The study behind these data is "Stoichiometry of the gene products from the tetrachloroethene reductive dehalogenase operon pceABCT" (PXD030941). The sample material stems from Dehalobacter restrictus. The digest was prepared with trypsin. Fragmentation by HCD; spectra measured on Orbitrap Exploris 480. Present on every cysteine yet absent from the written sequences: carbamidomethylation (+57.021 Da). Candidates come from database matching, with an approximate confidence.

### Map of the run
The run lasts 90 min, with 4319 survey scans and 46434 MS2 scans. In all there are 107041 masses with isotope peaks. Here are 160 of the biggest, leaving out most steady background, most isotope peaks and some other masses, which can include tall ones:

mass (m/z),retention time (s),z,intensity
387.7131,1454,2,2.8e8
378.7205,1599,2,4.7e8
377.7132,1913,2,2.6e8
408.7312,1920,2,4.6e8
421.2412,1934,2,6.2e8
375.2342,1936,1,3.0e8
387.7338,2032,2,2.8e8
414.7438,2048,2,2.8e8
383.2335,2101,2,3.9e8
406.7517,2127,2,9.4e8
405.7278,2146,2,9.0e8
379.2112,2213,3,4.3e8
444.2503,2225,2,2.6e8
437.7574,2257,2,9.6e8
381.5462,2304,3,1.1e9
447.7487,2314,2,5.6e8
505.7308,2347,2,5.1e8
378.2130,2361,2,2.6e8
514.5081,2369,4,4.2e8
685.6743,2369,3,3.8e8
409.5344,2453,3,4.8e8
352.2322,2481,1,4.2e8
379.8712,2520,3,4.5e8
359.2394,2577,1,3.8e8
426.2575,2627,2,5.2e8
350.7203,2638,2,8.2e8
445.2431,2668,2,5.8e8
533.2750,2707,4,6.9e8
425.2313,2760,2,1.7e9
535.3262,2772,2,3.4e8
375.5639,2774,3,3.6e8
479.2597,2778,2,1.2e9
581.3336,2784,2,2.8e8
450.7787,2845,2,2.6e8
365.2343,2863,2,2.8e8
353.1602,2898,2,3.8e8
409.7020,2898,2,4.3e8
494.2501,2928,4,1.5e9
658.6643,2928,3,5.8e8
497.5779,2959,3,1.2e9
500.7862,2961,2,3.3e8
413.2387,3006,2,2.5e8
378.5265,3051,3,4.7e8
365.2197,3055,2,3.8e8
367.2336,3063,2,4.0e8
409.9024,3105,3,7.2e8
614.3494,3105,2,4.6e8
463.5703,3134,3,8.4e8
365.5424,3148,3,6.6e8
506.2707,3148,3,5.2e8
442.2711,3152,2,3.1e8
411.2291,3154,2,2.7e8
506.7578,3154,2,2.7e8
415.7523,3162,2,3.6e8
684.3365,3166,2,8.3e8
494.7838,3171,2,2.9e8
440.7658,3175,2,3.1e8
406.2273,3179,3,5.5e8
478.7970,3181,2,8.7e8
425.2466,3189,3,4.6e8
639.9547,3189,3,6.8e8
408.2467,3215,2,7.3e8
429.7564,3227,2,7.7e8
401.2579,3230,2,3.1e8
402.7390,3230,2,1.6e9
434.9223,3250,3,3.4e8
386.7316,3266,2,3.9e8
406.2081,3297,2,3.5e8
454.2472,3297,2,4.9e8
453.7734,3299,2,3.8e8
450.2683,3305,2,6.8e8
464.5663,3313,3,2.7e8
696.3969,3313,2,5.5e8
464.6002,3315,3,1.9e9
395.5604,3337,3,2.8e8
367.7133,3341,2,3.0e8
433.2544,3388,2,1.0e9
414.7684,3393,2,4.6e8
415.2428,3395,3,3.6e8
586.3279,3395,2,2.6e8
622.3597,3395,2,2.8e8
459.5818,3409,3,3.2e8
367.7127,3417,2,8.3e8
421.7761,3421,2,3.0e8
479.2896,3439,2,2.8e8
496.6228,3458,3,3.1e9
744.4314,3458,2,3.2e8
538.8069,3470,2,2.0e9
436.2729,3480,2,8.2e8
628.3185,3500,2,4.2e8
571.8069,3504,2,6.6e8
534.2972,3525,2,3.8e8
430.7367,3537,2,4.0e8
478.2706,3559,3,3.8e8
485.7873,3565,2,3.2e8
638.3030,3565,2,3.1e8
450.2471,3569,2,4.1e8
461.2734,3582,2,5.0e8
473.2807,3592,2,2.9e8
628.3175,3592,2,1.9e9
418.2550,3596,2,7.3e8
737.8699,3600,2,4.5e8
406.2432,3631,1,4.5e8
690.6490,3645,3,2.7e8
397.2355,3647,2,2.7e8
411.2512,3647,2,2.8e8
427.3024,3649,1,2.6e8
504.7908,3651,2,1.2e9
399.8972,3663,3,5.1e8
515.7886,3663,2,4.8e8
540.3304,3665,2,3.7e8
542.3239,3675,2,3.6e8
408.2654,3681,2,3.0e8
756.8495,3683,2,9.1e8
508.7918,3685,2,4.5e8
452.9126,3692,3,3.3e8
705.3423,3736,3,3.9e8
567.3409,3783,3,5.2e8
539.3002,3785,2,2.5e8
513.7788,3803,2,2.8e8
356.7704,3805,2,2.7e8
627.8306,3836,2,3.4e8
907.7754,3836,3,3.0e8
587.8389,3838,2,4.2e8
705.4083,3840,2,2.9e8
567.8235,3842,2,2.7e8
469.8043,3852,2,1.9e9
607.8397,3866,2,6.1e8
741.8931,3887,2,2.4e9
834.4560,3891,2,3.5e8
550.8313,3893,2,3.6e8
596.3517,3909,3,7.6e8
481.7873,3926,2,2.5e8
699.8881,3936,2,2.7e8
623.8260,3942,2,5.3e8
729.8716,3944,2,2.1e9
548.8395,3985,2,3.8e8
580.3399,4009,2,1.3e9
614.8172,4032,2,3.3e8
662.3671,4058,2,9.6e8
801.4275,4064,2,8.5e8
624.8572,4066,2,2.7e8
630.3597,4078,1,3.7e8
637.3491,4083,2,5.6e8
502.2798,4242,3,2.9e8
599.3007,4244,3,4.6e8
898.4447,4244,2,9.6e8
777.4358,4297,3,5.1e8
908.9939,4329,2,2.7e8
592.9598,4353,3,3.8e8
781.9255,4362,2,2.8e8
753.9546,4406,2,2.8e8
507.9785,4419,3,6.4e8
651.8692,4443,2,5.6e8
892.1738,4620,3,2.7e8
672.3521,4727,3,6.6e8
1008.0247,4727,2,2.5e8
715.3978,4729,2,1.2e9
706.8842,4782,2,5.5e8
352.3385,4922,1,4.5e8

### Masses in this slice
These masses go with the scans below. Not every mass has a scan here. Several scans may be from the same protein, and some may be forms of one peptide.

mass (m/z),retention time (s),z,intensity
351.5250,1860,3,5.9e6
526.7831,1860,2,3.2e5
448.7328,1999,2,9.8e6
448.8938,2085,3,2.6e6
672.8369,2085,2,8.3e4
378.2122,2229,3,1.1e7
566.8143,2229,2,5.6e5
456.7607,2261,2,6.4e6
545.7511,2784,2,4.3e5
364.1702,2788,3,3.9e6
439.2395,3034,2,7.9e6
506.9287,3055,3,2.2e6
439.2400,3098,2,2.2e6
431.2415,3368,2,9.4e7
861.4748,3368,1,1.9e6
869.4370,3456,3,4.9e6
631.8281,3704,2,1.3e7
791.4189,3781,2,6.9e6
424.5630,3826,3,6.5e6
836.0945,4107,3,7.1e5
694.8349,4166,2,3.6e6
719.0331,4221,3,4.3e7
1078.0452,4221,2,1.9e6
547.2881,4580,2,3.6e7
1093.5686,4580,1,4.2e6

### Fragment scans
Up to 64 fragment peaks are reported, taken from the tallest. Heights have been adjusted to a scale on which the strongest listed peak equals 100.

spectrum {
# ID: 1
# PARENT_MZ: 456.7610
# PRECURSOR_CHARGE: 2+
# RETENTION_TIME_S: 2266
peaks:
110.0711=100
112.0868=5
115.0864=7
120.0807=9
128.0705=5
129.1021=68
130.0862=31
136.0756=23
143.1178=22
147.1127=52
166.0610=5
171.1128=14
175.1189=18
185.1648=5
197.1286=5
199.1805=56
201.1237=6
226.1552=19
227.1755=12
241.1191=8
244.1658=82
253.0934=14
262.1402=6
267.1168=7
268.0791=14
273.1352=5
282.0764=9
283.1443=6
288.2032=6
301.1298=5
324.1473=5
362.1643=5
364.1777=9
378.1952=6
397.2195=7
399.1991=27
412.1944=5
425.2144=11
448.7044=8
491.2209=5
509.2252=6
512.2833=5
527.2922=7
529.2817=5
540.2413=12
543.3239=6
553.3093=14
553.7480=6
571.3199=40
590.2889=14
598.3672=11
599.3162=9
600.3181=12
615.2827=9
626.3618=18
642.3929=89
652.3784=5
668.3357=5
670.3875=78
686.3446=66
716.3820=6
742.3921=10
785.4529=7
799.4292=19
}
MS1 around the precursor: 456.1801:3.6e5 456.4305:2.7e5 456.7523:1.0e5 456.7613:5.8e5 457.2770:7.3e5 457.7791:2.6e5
Fragment ions: 147.1127 [y1 +K] | 262.1402 [y2 +D] | 399.1991 [y3 +H] | 512.2833 [y4 +I] | 599.3162 [y5 +S] | 686.3446 [y6 +S] | 799.4292 [y7 +L] | 227.1755 [b2 +LL] | 129.1021 [y1-H2O] | 130.0862 [y1-NH3] | 668.3357 [y6-H2O] | 199.1805 [a2] | 425.2144 [int SSIH] | 110.0711 [H immonium]
Ranking:
1. LLSSIHDK 99%
From: MBL fold metallo-hydrolase (GQ588_08910, A0A857DIV8)

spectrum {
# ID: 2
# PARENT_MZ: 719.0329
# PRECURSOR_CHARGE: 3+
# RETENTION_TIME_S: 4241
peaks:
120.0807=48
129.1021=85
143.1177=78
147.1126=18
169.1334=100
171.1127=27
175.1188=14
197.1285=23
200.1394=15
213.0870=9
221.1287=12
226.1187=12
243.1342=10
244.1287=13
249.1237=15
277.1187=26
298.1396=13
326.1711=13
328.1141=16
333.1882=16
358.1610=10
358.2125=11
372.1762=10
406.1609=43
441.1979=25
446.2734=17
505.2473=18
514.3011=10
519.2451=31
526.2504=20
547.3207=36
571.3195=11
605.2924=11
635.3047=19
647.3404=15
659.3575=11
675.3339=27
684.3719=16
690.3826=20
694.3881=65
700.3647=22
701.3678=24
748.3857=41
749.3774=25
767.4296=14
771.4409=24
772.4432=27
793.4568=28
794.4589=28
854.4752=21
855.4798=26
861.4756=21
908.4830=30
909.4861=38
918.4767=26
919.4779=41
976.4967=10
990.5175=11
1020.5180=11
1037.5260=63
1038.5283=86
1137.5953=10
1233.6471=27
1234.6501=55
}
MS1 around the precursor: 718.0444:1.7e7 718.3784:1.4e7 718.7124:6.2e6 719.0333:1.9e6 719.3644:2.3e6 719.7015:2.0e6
Fragment ions: 147.1126 [y1 +K] | 635.3047 [y5] | 748.3857 [y6 +L] | 861.4756 [y7 +L] | 990.5175 [y8 +E] | 767.4296 [b7] | 129.1021 [y1-H2O]
Ranking:
1. IKPEAIDPDDAELLEDMIK 90%
From: Nucleoid-associated protein GQ588_00825 (GQ588_00825, A0A857DGE9)

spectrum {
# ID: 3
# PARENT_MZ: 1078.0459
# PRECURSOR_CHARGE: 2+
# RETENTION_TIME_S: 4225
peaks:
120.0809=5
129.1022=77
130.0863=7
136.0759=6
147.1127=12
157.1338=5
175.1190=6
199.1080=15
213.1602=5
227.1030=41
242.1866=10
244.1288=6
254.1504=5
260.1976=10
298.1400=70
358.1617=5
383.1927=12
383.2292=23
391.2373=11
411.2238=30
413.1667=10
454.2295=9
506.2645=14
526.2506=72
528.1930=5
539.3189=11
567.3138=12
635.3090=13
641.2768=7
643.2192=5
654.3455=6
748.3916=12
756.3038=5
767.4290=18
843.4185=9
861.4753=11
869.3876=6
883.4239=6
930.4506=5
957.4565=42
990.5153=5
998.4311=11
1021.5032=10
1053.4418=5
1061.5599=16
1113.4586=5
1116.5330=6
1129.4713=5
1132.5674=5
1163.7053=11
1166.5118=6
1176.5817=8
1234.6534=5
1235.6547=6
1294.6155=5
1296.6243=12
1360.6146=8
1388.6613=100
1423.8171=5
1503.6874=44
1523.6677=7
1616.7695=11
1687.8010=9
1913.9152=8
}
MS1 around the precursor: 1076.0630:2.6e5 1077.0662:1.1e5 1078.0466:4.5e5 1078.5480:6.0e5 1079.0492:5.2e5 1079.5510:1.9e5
Same neutral mass as scan 2, at another charge and at about the same time. Recurring here: that scan's b7, y1, y5, y6, y7 and y8.
Fragment ions: 147.1127 [y1 +K] | 260.1976 [y2 +I] | 391.2373 [y3 +M] | 506.2645 [y4 +D] | 635.3090 [y5 +E] | 748.3916 [y6 +L] | 861.4753 [y7 +L] | 990.5153 [y8 +E] | 1061.5599 [y9 +A] | 1176.5817 [y10 +D] | 1388.6613 [y12 +PD] | 1503.6874 [y13 +D] | 1616.7695 [y14 +I] | 1687.8010 [y15 +A] | 1913.9152 [y17 +PE] | 957.4565 [y17(2+)] | 1021.5032 [y18(2+) +K] | 242.1866 [b2 +IK] | 539.3189 [b5 +PEA] | 767.4290 [b7 +ID] | 1294.6155 [b12] | 129.1022 [y1-H2O] | 130.0863 [y1-NH3] | 199.1080 [int PE-CO] | 227.1030 [int PE] | 298.1400 [int PEA] | 358.1617 [int LED] | 411.2238 [int PEAI] | 526.2506 [int PEAID] | 528.1930 [int PDDAE] | 641.2768 [int PDDAEL]
Ranking:
1. IKPEAIDPDDAELLEDMIK 99%
From: Nucleoid-associated protein GQ588_00825 (GQ588_00825, A0A857DGE9)

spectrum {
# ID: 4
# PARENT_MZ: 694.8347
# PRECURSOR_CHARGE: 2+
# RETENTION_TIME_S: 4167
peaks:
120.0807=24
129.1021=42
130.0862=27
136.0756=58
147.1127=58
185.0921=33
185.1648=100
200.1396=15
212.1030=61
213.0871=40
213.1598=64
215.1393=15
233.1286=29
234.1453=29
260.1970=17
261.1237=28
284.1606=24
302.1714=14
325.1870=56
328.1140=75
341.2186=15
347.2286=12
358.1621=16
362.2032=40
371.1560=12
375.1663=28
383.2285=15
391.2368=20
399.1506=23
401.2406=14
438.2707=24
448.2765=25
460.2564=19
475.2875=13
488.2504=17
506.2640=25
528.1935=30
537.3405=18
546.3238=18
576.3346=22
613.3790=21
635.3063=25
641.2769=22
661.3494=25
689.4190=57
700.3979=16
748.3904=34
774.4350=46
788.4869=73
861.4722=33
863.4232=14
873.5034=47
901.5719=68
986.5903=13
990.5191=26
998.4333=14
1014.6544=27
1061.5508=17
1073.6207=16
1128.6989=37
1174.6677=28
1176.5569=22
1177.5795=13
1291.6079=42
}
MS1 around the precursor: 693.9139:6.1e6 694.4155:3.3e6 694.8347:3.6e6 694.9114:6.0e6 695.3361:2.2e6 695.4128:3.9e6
Against scan 2, the neutral mass is about 766.42 Da lighter. Recurring here: that scan's y1, y5, y6, y7 and y8.
Fragment ions: 147.1127 [y1 +K] | 260.1970 [y2 +I] | 391.2368 [y3 +M] | 506.2640 [y4 +D] | 635.3063 [y5 +E] | 748.3904 [y6 +L] | 861.4722 [y7 +L] | 990.5191 [y8 +E] | 1061.5508 [y9 +A] | 1291.6079 [y11 +DD] | 213.0871 [b2 +PD] | 328.1140 [b3 +D] | 399.1506 [b4 +A] | 528.1935 [b5 +E] | 641.2769 [b6 +L] | 998.4333 [b9 +LED] | 129.1021 [y1-H2O] | 130.0862 [y1-NH3] | 488.2504 [y4-H2O] | 185.0921 [a2] | 371.1560 [a4] | 358.1621 [int LED]
Ranking:
1. PDDAELLEDMIK 99%
From: Nucleoid-associated protein GQ588_00825 (GQ588_00825, A0A857DGE9)

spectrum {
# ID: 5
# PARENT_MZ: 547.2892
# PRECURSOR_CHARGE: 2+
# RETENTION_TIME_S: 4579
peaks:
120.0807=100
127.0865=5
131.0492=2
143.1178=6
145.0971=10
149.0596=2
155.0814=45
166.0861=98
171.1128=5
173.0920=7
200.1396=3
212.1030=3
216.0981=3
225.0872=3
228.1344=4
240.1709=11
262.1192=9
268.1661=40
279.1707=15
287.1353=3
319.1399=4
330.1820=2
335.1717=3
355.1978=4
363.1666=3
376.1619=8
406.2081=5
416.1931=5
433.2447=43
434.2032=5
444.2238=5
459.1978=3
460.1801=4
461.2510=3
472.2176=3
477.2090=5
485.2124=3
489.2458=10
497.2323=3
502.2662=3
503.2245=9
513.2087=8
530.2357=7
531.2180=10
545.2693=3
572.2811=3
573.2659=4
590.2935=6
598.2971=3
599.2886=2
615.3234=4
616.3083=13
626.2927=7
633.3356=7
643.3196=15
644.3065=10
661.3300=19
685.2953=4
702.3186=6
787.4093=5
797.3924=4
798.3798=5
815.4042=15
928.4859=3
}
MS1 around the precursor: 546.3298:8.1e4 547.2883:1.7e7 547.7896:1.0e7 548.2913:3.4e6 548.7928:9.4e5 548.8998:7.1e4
Fragment ions: 166.0861 [y1 +F] | 279.1707 [y2 +L] | 433.2447 [y4 +PG] | 173.0920 [b2 +AT] | 287.1353 [b4 +GG] | 434.2032 [b5 +F] | 661.3300 [b7 +NI] | 815.4042 [b9 +PG] | 928.4859 [b10 +L] | 155.0814 [b2-H2O] | 212.1030 [b3-H2O] | 416.1931 [b5-H2O] | 530.2357 [b6-H2O] | 531.2180 [b6-NH3] | 643.3196 [b7-H2O] | 644.3065 [b7-NH3] | 797.3924 [b9-H2O] | 798.3798 [b9-NH3] | 145.0971 [a2] | 406.2081 [a5] | 633.3356 [a7] | 787.4093 [a9] | 143.1178 [int GL-CO] | 171.1128 [int GL] | 200.1396 [int NI-CO] | 216.0981 [int TGG] | 228.1344 [int NI] | 262.1192 [int FN] | 268.1661 [int IPG] | 319.1399 [int GFN] | 363.1666 [int TGGF] | 376.1619 [int GGFN] | 120.0807 [F immonium]
Ranking:
1. ATGGFNIPGLF 85%
From: Nucleoid-associated protein GQ588_00825 (GQ588_00825, A0A857DGE9)

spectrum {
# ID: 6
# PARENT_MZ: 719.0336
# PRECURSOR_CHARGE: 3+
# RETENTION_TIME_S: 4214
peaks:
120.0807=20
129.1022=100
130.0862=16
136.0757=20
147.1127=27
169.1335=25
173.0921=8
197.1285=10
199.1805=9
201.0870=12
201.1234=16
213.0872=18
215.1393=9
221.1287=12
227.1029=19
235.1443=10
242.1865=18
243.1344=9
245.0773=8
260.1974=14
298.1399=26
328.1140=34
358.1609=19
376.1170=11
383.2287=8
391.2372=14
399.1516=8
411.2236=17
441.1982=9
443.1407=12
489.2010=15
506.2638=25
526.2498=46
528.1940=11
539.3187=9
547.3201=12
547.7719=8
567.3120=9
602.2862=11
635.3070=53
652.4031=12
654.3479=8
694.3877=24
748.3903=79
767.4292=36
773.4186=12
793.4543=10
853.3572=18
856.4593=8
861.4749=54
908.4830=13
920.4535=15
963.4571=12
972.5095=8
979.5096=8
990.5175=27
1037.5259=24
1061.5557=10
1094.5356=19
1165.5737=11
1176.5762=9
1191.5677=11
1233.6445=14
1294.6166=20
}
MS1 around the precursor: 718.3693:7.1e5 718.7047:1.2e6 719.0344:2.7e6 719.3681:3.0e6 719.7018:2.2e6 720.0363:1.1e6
The same neutral mass as scan 3, at another charge and at about the same time. The peaks in common include scan 3's y3, y4, y5, y6, y7, y8, y9 and y10.
Fragment ions: 147.1127 [y1 +K] | 260.1974 [y2 +I] | 391.2372 [y3 +M] | 506.2638 [y4 +D] | 635.3070 [y5 +E] | 748.3903 [y6 +L] | 861.4749 [y7 +L] | 990.5175 [y8 +E] | 1061.5557 [y9 +A] | 1176.5762 [y10 +D] | 242.1865 [b2 +IK] | 539.3187 [b5 +PEA] | 652.4031 [b6 +I] | 767.4292 [b7 +D] | 979.5096 [b9 +PD] | 1094.5356 [b10 +D] | 547.7719 [b10(2+)] | 1165.5737 [b11 +A] | 1294.6166 [b12 +E] | 129.1022 [y1-H2O] | 130.0862 [y1-NH3] | 972.5095 [y8-H2O] | 298.1399 [int PEA] | 328.1140 [int DPD] | 358.1609 [int LED] | 376.1170 [int EDM] | 399.1516 [int PDDA] | 411.2236 [int PEAI] | 441.1982 [int IDPD] | 443.1407 [int DPDD] | 489.2010 [int LEDM] | 526.2498 [int PEAID] | 528.1940 [int PDDAE]
Ranking:
1. IKPEAIDPDDAELLEDMIK 99%
From: Nucleoid-associated protein GQ588_00825 (GQ588_00825, A0A857DGE9)

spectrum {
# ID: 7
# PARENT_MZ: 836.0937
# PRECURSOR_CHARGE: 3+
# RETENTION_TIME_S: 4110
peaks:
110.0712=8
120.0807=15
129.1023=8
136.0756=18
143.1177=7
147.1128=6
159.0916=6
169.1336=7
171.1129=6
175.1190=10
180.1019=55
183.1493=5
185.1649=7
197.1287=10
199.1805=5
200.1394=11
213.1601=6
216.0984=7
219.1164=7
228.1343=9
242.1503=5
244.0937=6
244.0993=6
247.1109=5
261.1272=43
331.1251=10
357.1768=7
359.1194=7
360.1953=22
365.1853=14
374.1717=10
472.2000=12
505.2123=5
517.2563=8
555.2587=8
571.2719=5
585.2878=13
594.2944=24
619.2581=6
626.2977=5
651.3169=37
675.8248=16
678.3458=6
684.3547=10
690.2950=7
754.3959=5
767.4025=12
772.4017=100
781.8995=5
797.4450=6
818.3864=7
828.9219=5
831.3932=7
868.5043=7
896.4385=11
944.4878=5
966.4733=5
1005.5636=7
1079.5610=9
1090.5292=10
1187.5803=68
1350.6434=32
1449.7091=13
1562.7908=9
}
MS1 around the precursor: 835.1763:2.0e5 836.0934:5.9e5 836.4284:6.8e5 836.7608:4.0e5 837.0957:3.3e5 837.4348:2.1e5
Fragment ions: 175.1190 [y1 +R] | 767.4025 [y7] | 896.4385 [y8 +E] | 517.2563 [y9(2+) +H] | 1090.5292 [y10 +G] | 1187.5803 [y11 +P] | 594.2944 [y11(2+)] | 1350.6434 [y12 +Y] | 675.8248 [y12(2+)] | 1449.7091 [y13 +V] | 1562.7908 [y14 +L] | 781.8995 [y14(2+)] | 261.1272 [b2 +LM(+15.99)] | 360.1953 [b3 +V] | 831.3932 [b7] | 585.2878 [y11-H2O(2+)] | 197.1287 [b2-CH4SO] | 143.1177 [int IG-CO] | 171.1129 [int IG] | 185.1649 [int VL-CO] | 213.1601 [int VL] | 216.0984 [int DQ-CO] | 219.1164 [int M(+15.99)V-CO] | 242.1503 [int QI] | 244.0937 [int DQ] | 247.1109 [int M(+15.99)V] | 357.1768 [int DQI] | 359.1194 [int DDQ] | 472.2000 [int LDDQ] | 110.0712 [H immonium] | 120.0807 [F immonium] | 136.0756 [Y immonium]
Ranking:
1. LM(+15.99)VLDDQILVYPGHESFTSIGR 99%
From: MBL fold metallo-hydrolase (GQ588_08910, A0A857DIV8)

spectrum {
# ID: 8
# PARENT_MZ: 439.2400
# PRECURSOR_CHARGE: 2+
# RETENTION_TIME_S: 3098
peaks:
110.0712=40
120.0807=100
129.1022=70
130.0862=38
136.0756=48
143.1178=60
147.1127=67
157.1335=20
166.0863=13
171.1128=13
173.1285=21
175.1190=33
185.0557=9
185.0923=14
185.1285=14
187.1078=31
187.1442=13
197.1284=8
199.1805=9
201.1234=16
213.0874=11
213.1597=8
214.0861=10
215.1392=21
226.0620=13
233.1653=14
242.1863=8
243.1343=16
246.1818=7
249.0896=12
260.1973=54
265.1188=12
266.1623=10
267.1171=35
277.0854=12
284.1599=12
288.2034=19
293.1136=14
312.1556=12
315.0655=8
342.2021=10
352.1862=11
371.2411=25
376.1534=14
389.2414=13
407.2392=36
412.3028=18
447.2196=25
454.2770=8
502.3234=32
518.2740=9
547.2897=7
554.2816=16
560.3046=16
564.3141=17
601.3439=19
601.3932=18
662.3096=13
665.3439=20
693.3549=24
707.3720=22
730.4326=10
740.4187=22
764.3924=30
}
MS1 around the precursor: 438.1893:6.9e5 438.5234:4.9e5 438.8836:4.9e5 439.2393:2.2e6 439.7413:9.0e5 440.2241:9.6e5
Fragment ions: 147.1127 [y1 +K] | 260.1973 [y2 +L] | 389.2414 [y3 +E] | 502.3234 [y4 +L] | 601.3932 [y5 +V] | 730.4326 [y6 +E] | 277.0854 [b2 +M(+15.99)E] | 376.1534 [b3 +V] | 129.1022 [y1-H2O] | 130.0862 [y1-NH3] | 242.1863 [y2-H2O] | 213.0874 [b2-CH4SO] | 312.1556 [b3-CH4SO] | 554.2816 [b5-CH4SO] | 249.0896 [a2] | 407.2392 [p-CH4SO(2+)]
Ranking:
1. M(+15.99)EVLELK 99%
From: Nucleoid-associated protein GQ588_00825 (GQ588_00825, A0A857DGE9)

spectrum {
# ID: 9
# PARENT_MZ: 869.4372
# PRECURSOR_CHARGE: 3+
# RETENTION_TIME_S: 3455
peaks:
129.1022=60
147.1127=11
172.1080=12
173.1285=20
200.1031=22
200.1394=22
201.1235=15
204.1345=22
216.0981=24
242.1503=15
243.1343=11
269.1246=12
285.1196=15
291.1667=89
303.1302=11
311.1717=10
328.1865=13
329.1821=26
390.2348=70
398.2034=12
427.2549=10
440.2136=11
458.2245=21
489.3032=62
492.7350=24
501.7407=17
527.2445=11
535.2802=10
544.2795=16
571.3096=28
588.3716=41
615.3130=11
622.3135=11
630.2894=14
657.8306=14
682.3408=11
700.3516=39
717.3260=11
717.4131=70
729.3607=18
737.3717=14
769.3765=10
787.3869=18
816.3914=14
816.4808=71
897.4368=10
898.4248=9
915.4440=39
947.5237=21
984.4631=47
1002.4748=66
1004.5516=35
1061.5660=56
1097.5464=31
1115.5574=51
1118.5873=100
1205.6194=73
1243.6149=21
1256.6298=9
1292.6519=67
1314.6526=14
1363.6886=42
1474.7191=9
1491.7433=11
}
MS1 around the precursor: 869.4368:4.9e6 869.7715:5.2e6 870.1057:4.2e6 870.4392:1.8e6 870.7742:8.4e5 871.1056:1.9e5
Fragment ions: 147.1127 [y1 +K] | 204.1345 [y2 +G] | 291.1667 [y3 +S] | 390.2348 [y4 +V] | 489.3032 [y5 +V] | 588.3716 [y6 +V] | 717.4131 [y7 +E] | 816.4808 [y8 +V] | 947.5237 [y9 +M] | 1004.5516 [y10 +G] | 1061.5660 [y11 +G] | 1118.5873 [y12 +G] | 1205.6194 [y13 +S] | 1292.6519 [y14 +S] | 1363.6886 [y15 +A] | 1491.7433 [y16 +Q] | 200.1394 [b2 +AK] | 329.1821 [b3 +E] | 458.2245 [b4 +E] | 571.3096 [b5 +L] | 700.3516 [b6 +E] | 787.3869 [b7 +S] | 915.4440 [b8 +Q] | 1002.4748 [b9 +S] | 501.7407 [b9(2+)] | 1115.5574 [b10 +I] | 1243.6149 [b11 +Q] | 622.3135 [b11(2+)] | 1314.6526 [b12 +A] | 657.8306 [b12(2+)] | 129.1022 [y1-H2O] | 1474.7191 [y16-NH3] | 737.3717 [y16-H2O(2+)] | 311.1717 [b3-H2O] | 440.2136 [b4-H2O] | 769.3765 [b7-H2O] | 897.4368 [b8-H2O] | 984.4631 [b9-H2O] | 492.7350 [b9-H2O(2+)] | 1097.5464 [b10-H2O] | 172.1080 [int QA-CO] | 173.1285 [int SI-CO] | 200.1031 [int QA] | 201.1235 [int SI] | 216.0981 [int SQ] | 242.1503 [int IQ] | 243.1343 [int EL] | 285.1196 [int SQS-H2O] | 303.1302 [int SQS] | 328.1865 [int VEV] | 427.2549 [int VEVV]
Ranking:
1. AKEELESQSIQASSGGGMVEVVVSGK 99%
From: Nucleoid-associated protein GQ588_00825 (GQ588_00825, A0A857DGE9)

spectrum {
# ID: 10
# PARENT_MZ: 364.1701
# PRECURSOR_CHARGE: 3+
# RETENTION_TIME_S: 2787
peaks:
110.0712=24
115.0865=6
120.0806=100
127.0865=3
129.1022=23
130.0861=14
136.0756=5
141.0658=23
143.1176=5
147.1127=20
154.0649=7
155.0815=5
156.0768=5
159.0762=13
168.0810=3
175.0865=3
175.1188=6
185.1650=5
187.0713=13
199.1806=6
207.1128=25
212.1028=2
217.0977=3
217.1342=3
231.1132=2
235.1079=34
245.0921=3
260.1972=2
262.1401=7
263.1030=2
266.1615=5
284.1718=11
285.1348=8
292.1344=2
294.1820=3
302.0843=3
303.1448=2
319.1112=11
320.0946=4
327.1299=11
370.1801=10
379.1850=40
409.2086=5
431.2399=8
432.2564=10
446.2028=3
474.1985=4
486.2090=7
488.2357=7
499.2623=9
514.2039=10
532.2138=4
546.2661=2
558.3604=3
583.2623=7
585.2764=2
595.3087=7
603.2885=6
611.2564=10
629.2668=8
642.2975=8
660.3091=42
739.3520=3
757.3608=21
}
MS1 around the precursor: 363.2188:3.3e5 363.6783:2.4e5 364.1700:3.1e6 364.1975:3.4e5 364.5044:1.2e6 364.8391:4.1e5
Fragment ions: 147.1127 [y1 +K] | 284.1718 [y2 +H] | 431.2399 [y3 +F] | 546.2661 [y4 +D] | 603.2885 [y5 +G] | 660.3091 [y6 +G] | 757.3608 [y7 +P] | 379.1850 [y7(2+)] | 187.0713 [b2 +AD] | 129.1022 [y1-H2O] | 130.0861 [y1-NH3] | 266.1615 [y2-H2O] | 585.2764 [y5-H2O] | 642.2975 [y6-H2O] | 739.3520 [y7-H2O] | 370.1801 [y7-H2O(2+)] | 159.0762 [a2] | 127.0865 [int PG-CO] | 155.0815 [int PG] | 212.1028 [int PGG] | 235.1079 [int DF-CO] | 263.1030 [int DF] | 285.1348 [int FH] | 327.1299 [int PGGD] | 474.1985 [int PGGDF] | 611.2564 [int PGGDFH] | 110.0712 [H immonium] | 120.0806 [F immonium]
Ranking:
1. ADFPGGDFHK 99%
From: MBL fold metallo-hydrolase (GQ588_08910, A0A857DIV8)

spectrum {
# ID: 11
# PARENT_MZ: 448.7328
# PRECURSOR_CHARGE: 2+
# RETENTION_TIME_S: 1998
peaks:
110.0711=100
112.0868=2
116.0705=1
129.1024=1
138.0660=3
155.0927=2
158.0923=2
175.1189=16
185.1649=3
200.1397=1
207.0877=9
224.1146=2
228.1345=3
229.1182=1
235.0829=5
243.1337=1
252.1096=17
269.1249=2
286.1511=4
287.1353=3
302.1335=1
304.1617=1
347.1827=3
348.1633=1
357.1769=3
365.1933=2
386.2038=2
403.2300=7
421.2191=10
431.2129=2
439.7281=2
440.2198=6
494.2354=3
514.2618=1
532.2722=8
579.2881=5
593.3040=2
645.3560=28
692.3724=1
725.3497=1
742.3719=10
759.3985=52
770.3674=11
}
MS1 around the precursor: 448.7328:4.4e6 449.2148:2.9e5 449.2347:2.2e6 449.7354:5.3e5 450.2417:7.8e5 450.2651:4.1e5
Fragment ions: 175.1189 [y1 +R] | 304.1617 [y2 +E] | 403.2300 [y3 +V] | 532.2722 [y4 +E] | 645.3560 [y5 +L] | 759.3985 [y6 +N] | 252.1096 [b2 +HN] | 365.1933 [b3 +L] | 494.2354 [b4 +E] | 593.3040 [b5 +V] | 158.0923 [y1-NH3] | 286.1511 [y2-H2O] | 287.1353 [y2-NH3] | 386.2038 [y3-NH3] | 514.2618 [y4-H2O] | 742.3719 [y6-NH3] | 235.0829 [b2-NH3] | 347.1827 [b3-H2O] | 348.1633 [b3-NH3] | 224.1146 [a2] | 439.7281 [p-H2O(2+)] | 440.2198 [p-NH3(2+)] | 200.1397 [int NL-CO] | 228.1345 [int NL] | 229.1182 [int EV] | 243.1337 [int LE] | 357.1769 [int NLE] | 110.0711 [H immonium] | 112.0868 [R-NH3 immonium]
Ranking:
1. HNLEVER 99%
From: MBL fold metallo-hydrolase (GQ588_08910, A0A857DIV8)

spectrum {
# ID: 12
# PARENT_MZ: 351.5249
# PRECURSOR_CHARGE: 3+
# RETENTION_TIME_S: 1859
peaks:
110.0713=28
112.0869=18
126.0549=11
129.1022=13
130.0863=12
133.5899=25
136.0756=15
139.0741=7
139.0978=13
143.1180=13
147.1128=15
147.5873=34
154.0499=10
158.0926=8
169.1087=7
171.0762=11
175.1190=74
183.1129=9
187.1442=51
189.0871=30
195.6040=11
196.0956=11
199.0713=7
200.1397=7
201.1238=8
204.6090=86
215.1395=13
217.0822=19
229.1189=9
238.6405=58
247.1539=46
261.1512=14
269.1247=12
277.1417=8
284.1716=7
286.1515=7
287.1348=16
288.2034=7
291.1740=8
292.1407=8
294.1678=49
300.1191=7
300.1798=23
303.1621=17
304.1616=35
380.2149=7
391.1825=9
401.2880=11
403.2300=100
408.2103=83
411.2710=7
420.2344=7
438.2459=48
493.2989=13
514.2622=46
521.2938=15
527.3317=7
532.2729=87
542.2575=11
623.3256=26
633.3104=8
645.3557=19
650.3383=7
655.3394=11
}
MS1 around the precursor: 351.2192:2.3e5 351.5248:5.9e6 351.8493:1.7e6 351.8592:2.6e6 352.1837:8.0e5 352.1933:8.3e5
Compared with scan 11, this peptide measures about 156.10 Da heavier. The peaks in common include scan 11's y1, y2, y3, y4 and y5. Shifted by that mass: scan 11's b2 to 408.2103 (b3 here), b3 to 521.2938 (b4 here), b4 to 650.3383 (b5 here).
Fragment ions: 175.1190 [y1 +R] | 304.1616 [y2 +E] | 403.2300 [y3 +V] | 532.2729 [y4 +E] | 645.3557 [y5 +L] | 294.1678 [b2 +RH] | 147.5873 [b2(2+)] | 408.2103 [b3 +N] | 204.6090 [b3(2+)] | 521.2938 [b4 +L] | 261.1512 [b4(2+)] | 650.3383 [b5 +E] | 158.0926 [y1-NH3] | 286.1515 [y2-H2O] | 287.1348 [y2-NH3] | 514.2622 [y4-H2O] | 277.1417 [b2-NH3] | 139.0741 [b2-NH3(2+)] | 391.1825 [b3-NH3] | 195.6040 [b3-H2O(2+)] | 196.0956 [b3-NH3(2+)] | 633.3104 [b5-NH3] | 380.2149 [a3] | 493.2989 [a4] | 201.1238 [int EV-CO] | 229.1189 [int EV] | 110.0713 [H immonium] | 112.0869 [R-NH3 immonium]
Ranking:
1. RHNLEVER 99%
From: MBL fold metallo-hydrolase (GQ588_08910, A0A857DIV8)

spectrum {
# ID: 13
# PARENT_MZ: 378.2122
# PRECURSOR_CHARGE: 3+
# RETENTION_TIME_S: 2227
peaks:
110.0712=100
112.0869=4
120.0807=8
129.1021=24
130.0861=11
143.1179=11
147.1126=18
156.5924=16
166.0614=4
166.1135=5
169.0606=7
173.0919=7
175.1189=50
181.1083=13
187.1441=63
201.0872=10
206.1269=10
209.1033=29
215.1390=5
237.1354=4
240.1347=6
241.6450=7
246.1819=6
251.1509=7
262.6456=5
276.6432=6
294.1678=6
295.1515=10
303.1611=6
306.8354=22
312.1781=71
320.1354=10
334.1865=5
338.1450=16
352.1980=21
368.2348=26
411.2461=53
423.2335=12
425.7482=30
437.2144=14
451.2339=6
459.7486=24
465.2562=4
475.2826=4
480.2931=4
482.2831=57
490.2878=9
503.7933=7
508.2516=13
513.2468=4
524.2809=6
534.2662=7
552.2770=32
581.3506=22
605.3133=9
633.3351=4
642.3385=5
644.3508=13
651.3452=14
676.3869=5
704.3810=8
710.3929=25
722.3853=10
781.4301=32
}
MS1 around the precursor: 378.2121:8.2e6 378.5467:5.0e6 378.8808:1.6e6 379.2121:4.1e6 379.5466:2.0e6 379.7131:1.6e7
Fragment ions: 175.1189 [y1 +R] | 312.1781 [y2 +H] | 156.5924 [y2(2+)] | 411.2461 [y3 +V] | 206.1269 [y3(2+)] | 482.2831 [y4 +A] | 241.6450 [y4(2+)] | 581.3506 [y5 +V] | 710.3929 [y6 +E] | 781.4301 [y7 +A] | 459.7486 [y8(2+) +H] | 306.8354 [y8(3+)] | 215.1390 [b2 +TL] | 352.1980 [b3 +H] | 423.2335 [b4 +A] | 552.2770 [b5 +E] | 276.6432 [b5(2+)] | 651.3452 [b6 +V] | 722.3853 [b7 +A] | 294.1678 [y2-H2O] | 295.1515 [y2-NH3] | 465.2562 [y4-NH3] | 451.2339 [y8-NH3(2+)] | 334.1865 [b3-H2O] | 534.2662 [b5-H2O] | 633.3351 [b6-H2O] | 187.1441 [a2] | 524.2809 [a5] | 173.0919 [int AE-CO] | 181.1083 [int HA-CO] | 201.0872 [int AE] | 209.1033 [int HA] | 237.1354 [int VH] | 251.1509 [int LH] | 320.1354 [int HAE-H2O] | 338.1450 [int HAE] | 437.2144 [int HAEV] | 110.0712 [H immonium] | 112.0869 [R-NH3 immonium]
Ranking:
1. TLHAEVAVHR 99%
From: MBL fold metallo-hydrolase (GQ588_08910, A0A857DIV8)

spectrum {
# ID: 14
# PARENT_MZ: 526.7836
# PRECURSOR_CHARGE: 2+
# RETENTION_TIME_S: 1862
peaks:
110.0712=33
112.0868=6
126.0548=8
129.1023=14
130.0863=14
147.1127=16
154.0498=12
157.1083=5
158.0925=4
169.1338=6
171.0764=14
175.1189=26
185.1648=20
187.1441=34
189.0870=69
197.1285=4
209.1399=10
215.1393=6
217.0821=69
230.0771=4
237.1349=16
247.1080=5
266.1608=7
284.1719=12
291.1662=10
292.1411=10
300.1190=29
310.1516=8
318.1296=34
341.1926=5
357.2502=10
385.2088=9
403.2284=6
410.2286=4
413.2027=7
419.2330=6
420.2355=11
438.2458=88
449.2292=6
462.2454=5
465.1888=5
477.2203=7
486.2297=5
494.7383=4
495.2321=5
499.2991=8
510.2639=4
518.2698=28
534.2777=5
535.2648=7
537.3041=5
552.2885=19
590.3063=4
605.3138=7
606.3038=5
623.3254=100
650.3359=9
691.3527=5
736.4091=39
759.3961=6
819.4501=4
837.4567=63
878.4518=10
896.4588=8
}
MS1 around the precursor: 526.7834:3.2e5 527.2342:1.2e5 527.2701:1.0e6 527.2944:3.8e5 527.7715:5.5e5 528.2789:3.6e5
The same neutral mass as scan 12, in a different charge state and at about the same time. Recurring here: scan 12's b5, y1 and y3.
Fragment ions: 175.1189 [y1 +R] | 403.2284 [y3 +VE] | 759.3961 [y6 +NLE] | 896.4588 [y7 +H] | 650.3359 [b5] | 878.4518 [b7 +VE] | 157.1083 [y1-H2O] | 158.0925 [y1-NH3] | 518.2698 [p-NH3(2+)] | 110.0712 [H immonium] | 112.0868 [R-NH3 immonium]
Ranking:
1. RHNLEVER 90%
From: MBL fold metallo-hydrolase (GQ588_08910, A0A857DIV8)

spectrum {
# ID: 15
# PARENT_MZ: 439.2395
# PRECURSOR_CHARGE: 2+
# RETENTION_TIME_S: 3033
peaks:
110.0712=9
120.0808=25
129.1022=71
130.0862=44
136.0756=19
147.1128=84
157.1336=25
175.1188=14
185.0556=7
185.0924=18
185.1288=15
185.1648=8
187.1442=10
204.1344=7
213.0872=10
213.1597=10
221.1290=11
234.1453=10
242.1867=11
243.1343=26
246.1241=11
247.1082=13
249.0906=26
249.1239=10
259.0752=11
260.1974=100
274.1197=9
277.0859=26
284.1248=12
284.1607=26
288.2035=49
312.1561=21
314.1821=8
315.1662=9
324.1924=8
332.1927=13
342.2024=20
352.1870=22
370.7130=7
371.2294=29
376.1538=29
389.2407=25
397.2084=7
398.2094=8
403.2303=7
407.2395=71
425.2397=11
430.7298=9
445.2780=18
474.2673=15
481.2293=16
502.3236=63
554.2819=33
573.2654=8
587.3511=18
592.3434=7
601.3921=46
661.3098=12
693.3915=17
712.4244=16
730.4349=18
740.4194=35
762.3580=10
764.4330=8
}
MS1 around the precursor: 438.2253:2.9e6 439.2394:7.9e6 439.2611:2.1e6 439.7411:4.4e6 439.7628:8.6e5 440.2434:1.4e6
Same precursor as scan 8. Recurring here: that scan's b2, b3, y1, y2, y3, y4, y5 and y6.
Fragment ions: 147.1128 [y1 +K] | 260.1974 [y2 +L] | 389.2407 [y3 +E] | 502.3236 [y4 +L] | 601.3921 [y5 +V] | 730.4349 [y6 +E] | 277.0859 [b2 +M(+15.99)E] | 376.1538 [b3 +V] | 129.1022 [y1-H2O] | 130.0862 [y1-NH3] | 242.1867 [y2-H2O] | 371.2294 [y3-H2O] | 712.4244 [y6-H2O] | 213.0872 [b2-CH4SO] | 259.0752 [b2-H2O] | 312.1561 [b3-CH4SO] | 425.2397 [b4-CH4SO] | 554.2819 [b5-CH4SO] | 249.0906 [a2] | 407.2395 [p-CH4SO(2+)] | 430.7298 [p-NH3(2+)] | 324.1924 [int EVL-H2O] | 342.2024 [int EVL]
Ranking:
1. M(+15.99)EVLELK 99%
From: Nucleoid-associated protein GQ588_00825 (GQ588_00825, A0A857DGE9)
Further peaks fit a co-eluting peptide: LATFIQGK (2+), giving 185.1288 [b2] | 204.1344 [y2] | 332.1927 [y3] | 445.2780 [y4] | 592.3434 [y5] | 693.3915 [y6] | 764.4330 [y7]

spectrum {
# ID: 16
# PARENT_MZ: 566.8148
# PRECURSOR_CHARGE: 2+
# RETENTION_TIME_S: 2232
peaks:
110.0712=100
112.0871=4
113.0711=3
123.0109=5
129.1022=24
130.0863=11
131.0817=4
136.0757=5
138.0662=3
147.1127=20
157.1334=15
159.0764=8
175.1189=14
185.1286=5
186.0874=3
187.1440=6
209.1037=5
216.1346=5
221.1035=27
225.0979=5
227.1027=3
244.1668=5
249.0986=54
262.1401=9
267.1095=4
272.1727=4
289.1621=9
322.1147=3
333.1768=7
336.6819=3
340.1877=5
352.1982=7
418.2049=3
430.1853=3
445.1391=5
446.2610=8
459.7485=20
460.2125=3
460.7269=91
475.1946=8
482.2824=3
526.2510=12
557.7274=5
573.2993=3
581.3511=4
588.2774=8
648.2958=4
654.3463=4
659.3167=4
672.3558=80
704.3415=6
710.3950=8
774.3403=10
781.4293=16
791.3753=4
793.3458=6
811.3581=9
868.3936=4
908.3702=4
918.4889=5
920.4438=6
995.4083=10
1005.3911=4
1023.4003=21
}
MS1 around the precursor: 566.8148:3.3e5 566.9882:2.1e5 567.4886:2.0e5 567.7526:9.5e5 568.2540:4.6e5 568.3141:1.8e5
The same neutral mass as scan 13, at another charge and at about the same time. Shared peaks include that scan's b3, y1, y4, y5, y6, y7 and y8(2+).
Fragment ions: 175.1189 [y1 +R] | 482.2824 [y4 +AVH] | 581.3511 [y5 +V] | 710.3950 [y6 +E] | 781.4293 [y7 +A] | 918.4889 [y8 +H] | 459.7485 [y8(2+)] | 352.1982 [b3 +TLH] | 187.1440 [a2] | 110.0712 [H immonium] | 112.0871 [R-NH3 immonium]
Ranking:
1. TLHAEVAVHR 99%
From: MBL fold metallo-hydrolase (GQ588_08910, A0A857DIV8)

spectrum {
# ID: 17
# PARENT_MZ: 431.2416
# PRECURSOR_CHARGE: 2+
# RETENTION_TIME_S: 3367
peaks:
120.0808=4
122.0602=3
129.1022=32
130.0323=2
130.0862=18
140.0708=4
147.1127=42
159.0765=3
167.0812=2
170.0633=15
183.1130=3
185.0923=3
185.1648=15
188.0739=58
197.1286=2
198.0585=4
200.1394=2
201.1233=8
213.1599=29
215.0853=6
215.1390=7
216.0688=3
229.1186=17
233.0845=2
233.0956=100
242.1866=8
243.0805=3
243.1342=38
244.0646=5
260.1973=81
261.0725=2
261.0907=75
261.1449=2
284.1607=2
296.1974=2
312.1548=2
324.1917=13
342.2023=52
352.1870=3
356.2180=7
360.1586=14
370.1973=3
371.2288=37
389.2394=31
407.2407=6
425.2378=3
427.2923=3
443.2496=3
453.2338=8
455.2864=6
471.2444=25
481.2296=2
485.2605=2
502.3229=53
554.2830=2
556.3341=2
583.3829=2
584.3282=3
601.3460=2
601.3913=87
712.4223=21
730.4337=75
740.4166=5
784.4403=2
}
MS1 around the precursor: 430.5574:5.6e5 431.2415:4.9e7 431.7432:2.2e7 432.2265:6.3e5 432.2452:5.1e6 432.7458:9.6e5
Compared with scan 15, this peptide measures about 16.00 Da lighter. Recurring here: that scan's y1, y2, y3, y4, y5 and y6. Moved by the same mass: that scan's b2 to 261.0907, b3 to 360.1586.
Fragment ions: 147.1127 [y1 +K] | 260.1973 [y2 +L] | 389.2394 [y3 +E] | 502.3229 [y4 +L] | 601.3913 [y5 +V] | 730.4337 [y6 +E] | 261.0907 [b2 +ME] | 360.1586 [b3 +V] | 129.1022 [y1-H2O] | 130.0862 [y1-NH3] | 242.1866 [y2-H2O] | 371.2288 [y3-H2O] | 583.3829 [y5-H2O] | 712.4223 [y6-H2O] | 243.0805 [b2-H2O] | 233.0956 [a2] | 185.1648 [int VL-CO] | 201.1233 [int EV-CO] | 213.1599 [int VL] | 215.1390 [int LE-CO] | 229.1186 [int EV] | 243.1342 [int LE] | 324.1917 [int EVL-H2O] | 342.2023 [int EVL] | 356.2180 [int LEL] | 455.2864 [int VLEL] | 471.2444 [int EVLE]
Ranking:
1. MEVLELK 99%
From: Nucleoid-associated protein GQ588_00825 (GQ588_00825, A0A857DGE9)

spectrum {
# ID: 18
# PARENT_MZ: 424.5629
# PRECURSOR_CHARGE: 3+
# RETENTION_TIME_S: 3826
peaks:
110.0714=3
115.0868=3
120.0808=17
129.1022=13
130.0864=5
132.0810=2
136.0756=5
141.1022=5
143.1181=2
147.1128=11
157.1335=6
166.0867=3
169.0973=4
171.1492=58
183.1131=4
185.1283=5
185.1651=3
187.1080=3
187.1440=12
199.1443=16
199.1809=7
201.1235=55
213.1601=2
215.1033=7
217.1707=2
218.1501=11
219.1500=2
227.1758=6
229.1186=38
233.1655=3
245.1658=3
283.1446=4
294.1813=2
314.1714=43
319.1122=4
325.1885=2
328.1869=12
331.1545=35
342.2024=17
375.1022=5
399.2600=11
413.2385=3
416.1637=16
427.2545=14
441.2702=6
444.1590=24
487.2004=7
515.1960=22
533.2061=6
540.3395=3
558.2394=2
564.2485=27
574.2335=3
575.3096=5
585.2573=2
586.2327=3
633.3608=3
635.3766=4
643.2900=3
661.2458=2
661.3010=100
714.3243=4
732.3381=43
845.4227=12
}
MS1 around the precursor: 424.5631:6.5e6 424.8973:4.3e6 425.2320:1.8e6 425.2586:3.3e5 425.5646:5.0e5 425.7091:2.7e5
Fragment ions: none made
Ranking: no reliable match

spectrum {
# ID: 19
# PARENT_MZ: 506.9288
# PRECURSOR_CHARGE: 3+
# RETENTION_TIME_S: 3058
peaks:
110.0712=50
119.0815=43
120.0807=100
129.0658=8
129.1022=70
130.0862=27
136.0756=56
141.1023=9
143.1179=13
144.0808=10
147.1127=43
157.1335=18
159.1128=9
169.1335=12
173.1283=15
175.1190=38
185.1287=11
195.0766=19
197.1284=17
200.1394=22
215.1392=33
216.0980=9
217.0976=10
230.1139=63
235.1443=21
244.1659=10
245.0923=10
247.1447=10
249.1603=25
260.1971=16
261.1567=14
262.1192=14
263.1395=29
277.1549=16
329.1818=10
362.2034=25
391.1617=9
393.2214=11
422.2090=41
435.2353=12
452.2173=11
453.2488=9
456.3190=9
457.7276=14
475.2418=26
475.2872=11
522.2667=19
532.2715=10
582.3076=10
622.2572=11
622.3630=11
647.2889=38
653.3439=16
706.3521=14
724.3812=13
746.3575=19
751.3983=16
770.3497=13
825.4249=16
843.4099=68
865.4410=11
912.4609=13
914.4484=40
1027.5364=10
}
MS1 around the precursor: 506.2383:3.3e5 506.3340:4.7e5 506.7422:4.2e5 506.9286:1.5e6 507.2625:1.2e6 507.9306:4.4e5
Fragment ions: 175.1190 [y1 +R] | 475.2418 [y3 +HY] | 647.2889 [y5 +GD] | 746.3575 [y6 +V] | 843.4099 [y7 +P] | 422.2090 [y7(2+)] | 914.4484 [y8 +A] | 457.7276 [y8(2+)] | 1027.5364 [y9 +I] | 230.1139 [b2 +TQ] | 329.1818 [b3 +V] | 110.0712 [H immonium] | 136.0756 [Y immonium]
Ranking:
1. TQVYIAPVGDHYR 99%
From: Deoxyguanosinetriphosphate triphosphohydrolase (GQ588_03375, A0A857DH01)

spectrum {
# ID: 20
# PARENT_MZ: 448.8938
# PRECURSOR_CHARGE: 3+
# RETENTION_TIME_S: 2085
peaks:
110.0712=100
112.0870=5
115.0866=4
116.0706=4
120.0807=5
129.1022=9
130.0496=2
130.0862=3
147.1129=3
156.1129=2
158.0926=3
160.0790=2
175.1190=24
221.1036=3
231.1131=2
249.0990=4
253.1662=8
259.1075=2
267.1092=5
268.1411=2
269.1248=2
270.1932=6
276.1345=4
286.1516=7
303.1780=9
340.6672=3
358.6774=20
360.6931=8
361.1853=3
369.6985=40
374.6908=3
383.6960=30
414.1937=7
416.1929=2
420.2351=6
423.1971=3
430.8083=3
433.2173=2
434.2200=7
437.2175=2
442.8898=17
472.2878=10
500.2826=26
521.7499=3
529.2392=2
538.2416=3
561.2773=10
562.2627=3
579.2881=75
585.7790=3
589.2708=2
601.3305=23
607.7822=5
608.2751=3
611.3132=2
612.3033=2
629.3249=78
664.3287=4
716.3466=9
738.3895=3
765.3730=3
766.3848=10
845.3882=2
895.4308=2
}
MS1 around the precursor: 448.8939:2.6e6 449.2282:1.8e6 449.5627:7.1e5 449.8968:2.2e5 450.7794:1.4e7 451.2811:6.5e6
Fragment ions: 175.1190 [y1 +R] | 303.1780 [y2 +Q] | 579.2881 [y4 +EF] | 716.3466 [y5 +H] | 358.6774 [y5(2+)] | 845.3882 [y6 +E] | 423.1971 [y6(2+)] | 538.2416 [y8(2+) +TE] | 270.1932 [b2 +LR] | 500.2826 [b4 +TE] | 629.3249 [b5 +E] | 766.3848 [b6 +H] | 383.6960 [b6(2+)] | 895.4308 [b7 +E] | 521.7499 [b8(2+) +F] | 585.7790 [b9(2+) +Q] | 158.0926 [y1-NH3] | 286.1516 [y2-NH3] | 433.2173 [y3-NH3] | 561.2773 [y4-H2O] | 562.2627 [y4-NH3] | 414.1937 [y6-H2O(2+)] | 529.2392 [y8-H2O(2+)] | 607.7822 [y9-NH3(2+)] | 253.1662 [b2-NH3] | 611.3132 [b5-H2O] | 612.3033 [b5-NH3] | 374.6908 [b6-H2O(2+)] | 472.2878 [a4] | 601.3305 [a5] | 738.3895 [a6] | 442.8898 [p-H2O(3+)] | 249.0990 [int EH-H2O] | 267.1092 [int EH] | 276.1345 [int FQ] | 110.0712 [H immonium] | 112.0870 [R-NH3 immonium] | 120.0807 [F immonium]
Ranking:
1. LRTEEHEFQR 99%
From: Deoxyguanosinetriphosphate triphosphohydrolase (GQ588_03375, A0A857DH01)

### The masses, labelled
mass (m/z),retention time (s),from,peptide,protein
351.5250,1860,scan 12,RHNLEVER,MBL fold metallo-hydrolase (A0A857DIV8)
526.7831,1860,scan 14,RHNLEVER,MBL fold metallo-hydrolase (A0A857DIV8)
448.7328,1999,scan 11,HNLEVER,MBL fold metallo-hydrolase (A0A857DIV8)
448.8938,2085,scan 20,LRTEEHEFQR,Deoxyguanosinetriphosphate triphosphohydrolase (A0A857DH01)
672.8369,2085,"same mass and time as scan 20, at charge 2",LRTEEHEFQR,Deoxyguanosinetriphosphate triphosphohydrolase (A0A857DH01)
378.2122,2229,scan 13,TLHAEVAVHR,MBL fold metallo-hydrolase (A0A857DIV8)
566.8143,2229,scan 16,TLHAEVAVHR,MBL fold metallo-hydrolase (A0A857DIV8)
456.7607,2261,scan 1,LLSSIHDK,MBL fold metallo-hydrolase (A0A857DIV8)
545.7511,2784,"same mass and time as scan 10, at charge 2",ADFPGGDFHK,MBL fold metallo-hydrolase (A0A857DIV8)
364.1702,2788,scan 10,ADFPGGDFHK,MBL fold metallo-hydrolase (A0A857DIV8)
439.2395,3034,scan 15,M(+15.99)EVLELK,Nucleoid-associated protein GQ588_00825 (A0A857DGE9)
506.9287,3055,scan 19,TQVYIAPVGDHYR,Deoxyguanosinetriphosphate triphosphohydrolase (A0A857DH01)
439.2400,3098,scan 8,M(+15.99)EVLELK,Nucleoid-associated protein GQ588_00825 (A0A857DGE9)
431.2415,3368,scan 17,MEVLELK,Nucleoid-associated protein GQ588_00825 (A0A857DGE9)
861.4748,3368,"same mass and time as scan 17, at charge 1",MEVLELK,Nucleoid-associated protein GQ588_00825 (A0A857DGE9)
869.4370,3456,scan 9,AKEELESQSIQASSGGGMVEVVVSGK,Nucleoid-associated protein GQ588_00825 (A0A857DGE9)
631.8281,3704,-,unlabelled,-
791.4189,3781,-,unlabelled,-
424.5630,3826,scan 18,unlabelled,-
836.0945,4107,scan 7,LM(+15.99)VLDDQILVYPGHESFTSIGR,MBL fold metallo-hydrolase (A0A857DIV8)
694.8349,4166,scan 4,PDDAELLEDMIK,Nucleoid-associated protein GQ588_00825 (A0A857DGE9)
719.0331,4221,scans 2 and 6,IKPEAIDPDDAELLEDMIK,Nucleoid-associated protein GQ588_00825 (A0A857DGE9)
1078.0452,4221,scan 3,IKPEAIDPDDAELLEDMIK,Nucleoid-associated protein GQ588_00825 (A0A857DGE9)
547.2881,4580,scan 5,ATGGFNIPGLF,Nucleoid-associated protein GQ588_00825 (A0A857DGE9)
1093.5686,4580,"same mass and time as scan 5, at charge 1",ATGGFNIPGLF,Nucleoid-associated protein GQ588_00825 (A0A857DGE9)

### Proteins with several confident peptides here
- Scans 1, 7, 10, 11, 12, 13, 14 and 16: 6 peptides of MBL fold metallo-hydrolase (GQ588_08910, A0A857DIV8). These scans cover residues 43-50, 70-79 and 157-196 of its 209 residues.
- Scans 2, 3, 4, 5, 6, 8, 9, 15 and 17: 5 peptides of Nucleoid-associated protein GQ588_00825 (GQ588_00825, A0A857DGE9). These scans cover residues 30-81 and 102-112 of its 112 residues.
- Scans 19 and 20: 2 peptides of Deoxyguanosinetriphosphate triphosphohydrolase (GQ588_03375, A0A857DH01). These scans cover residues 7-16 and 62-74 of its 329 residues.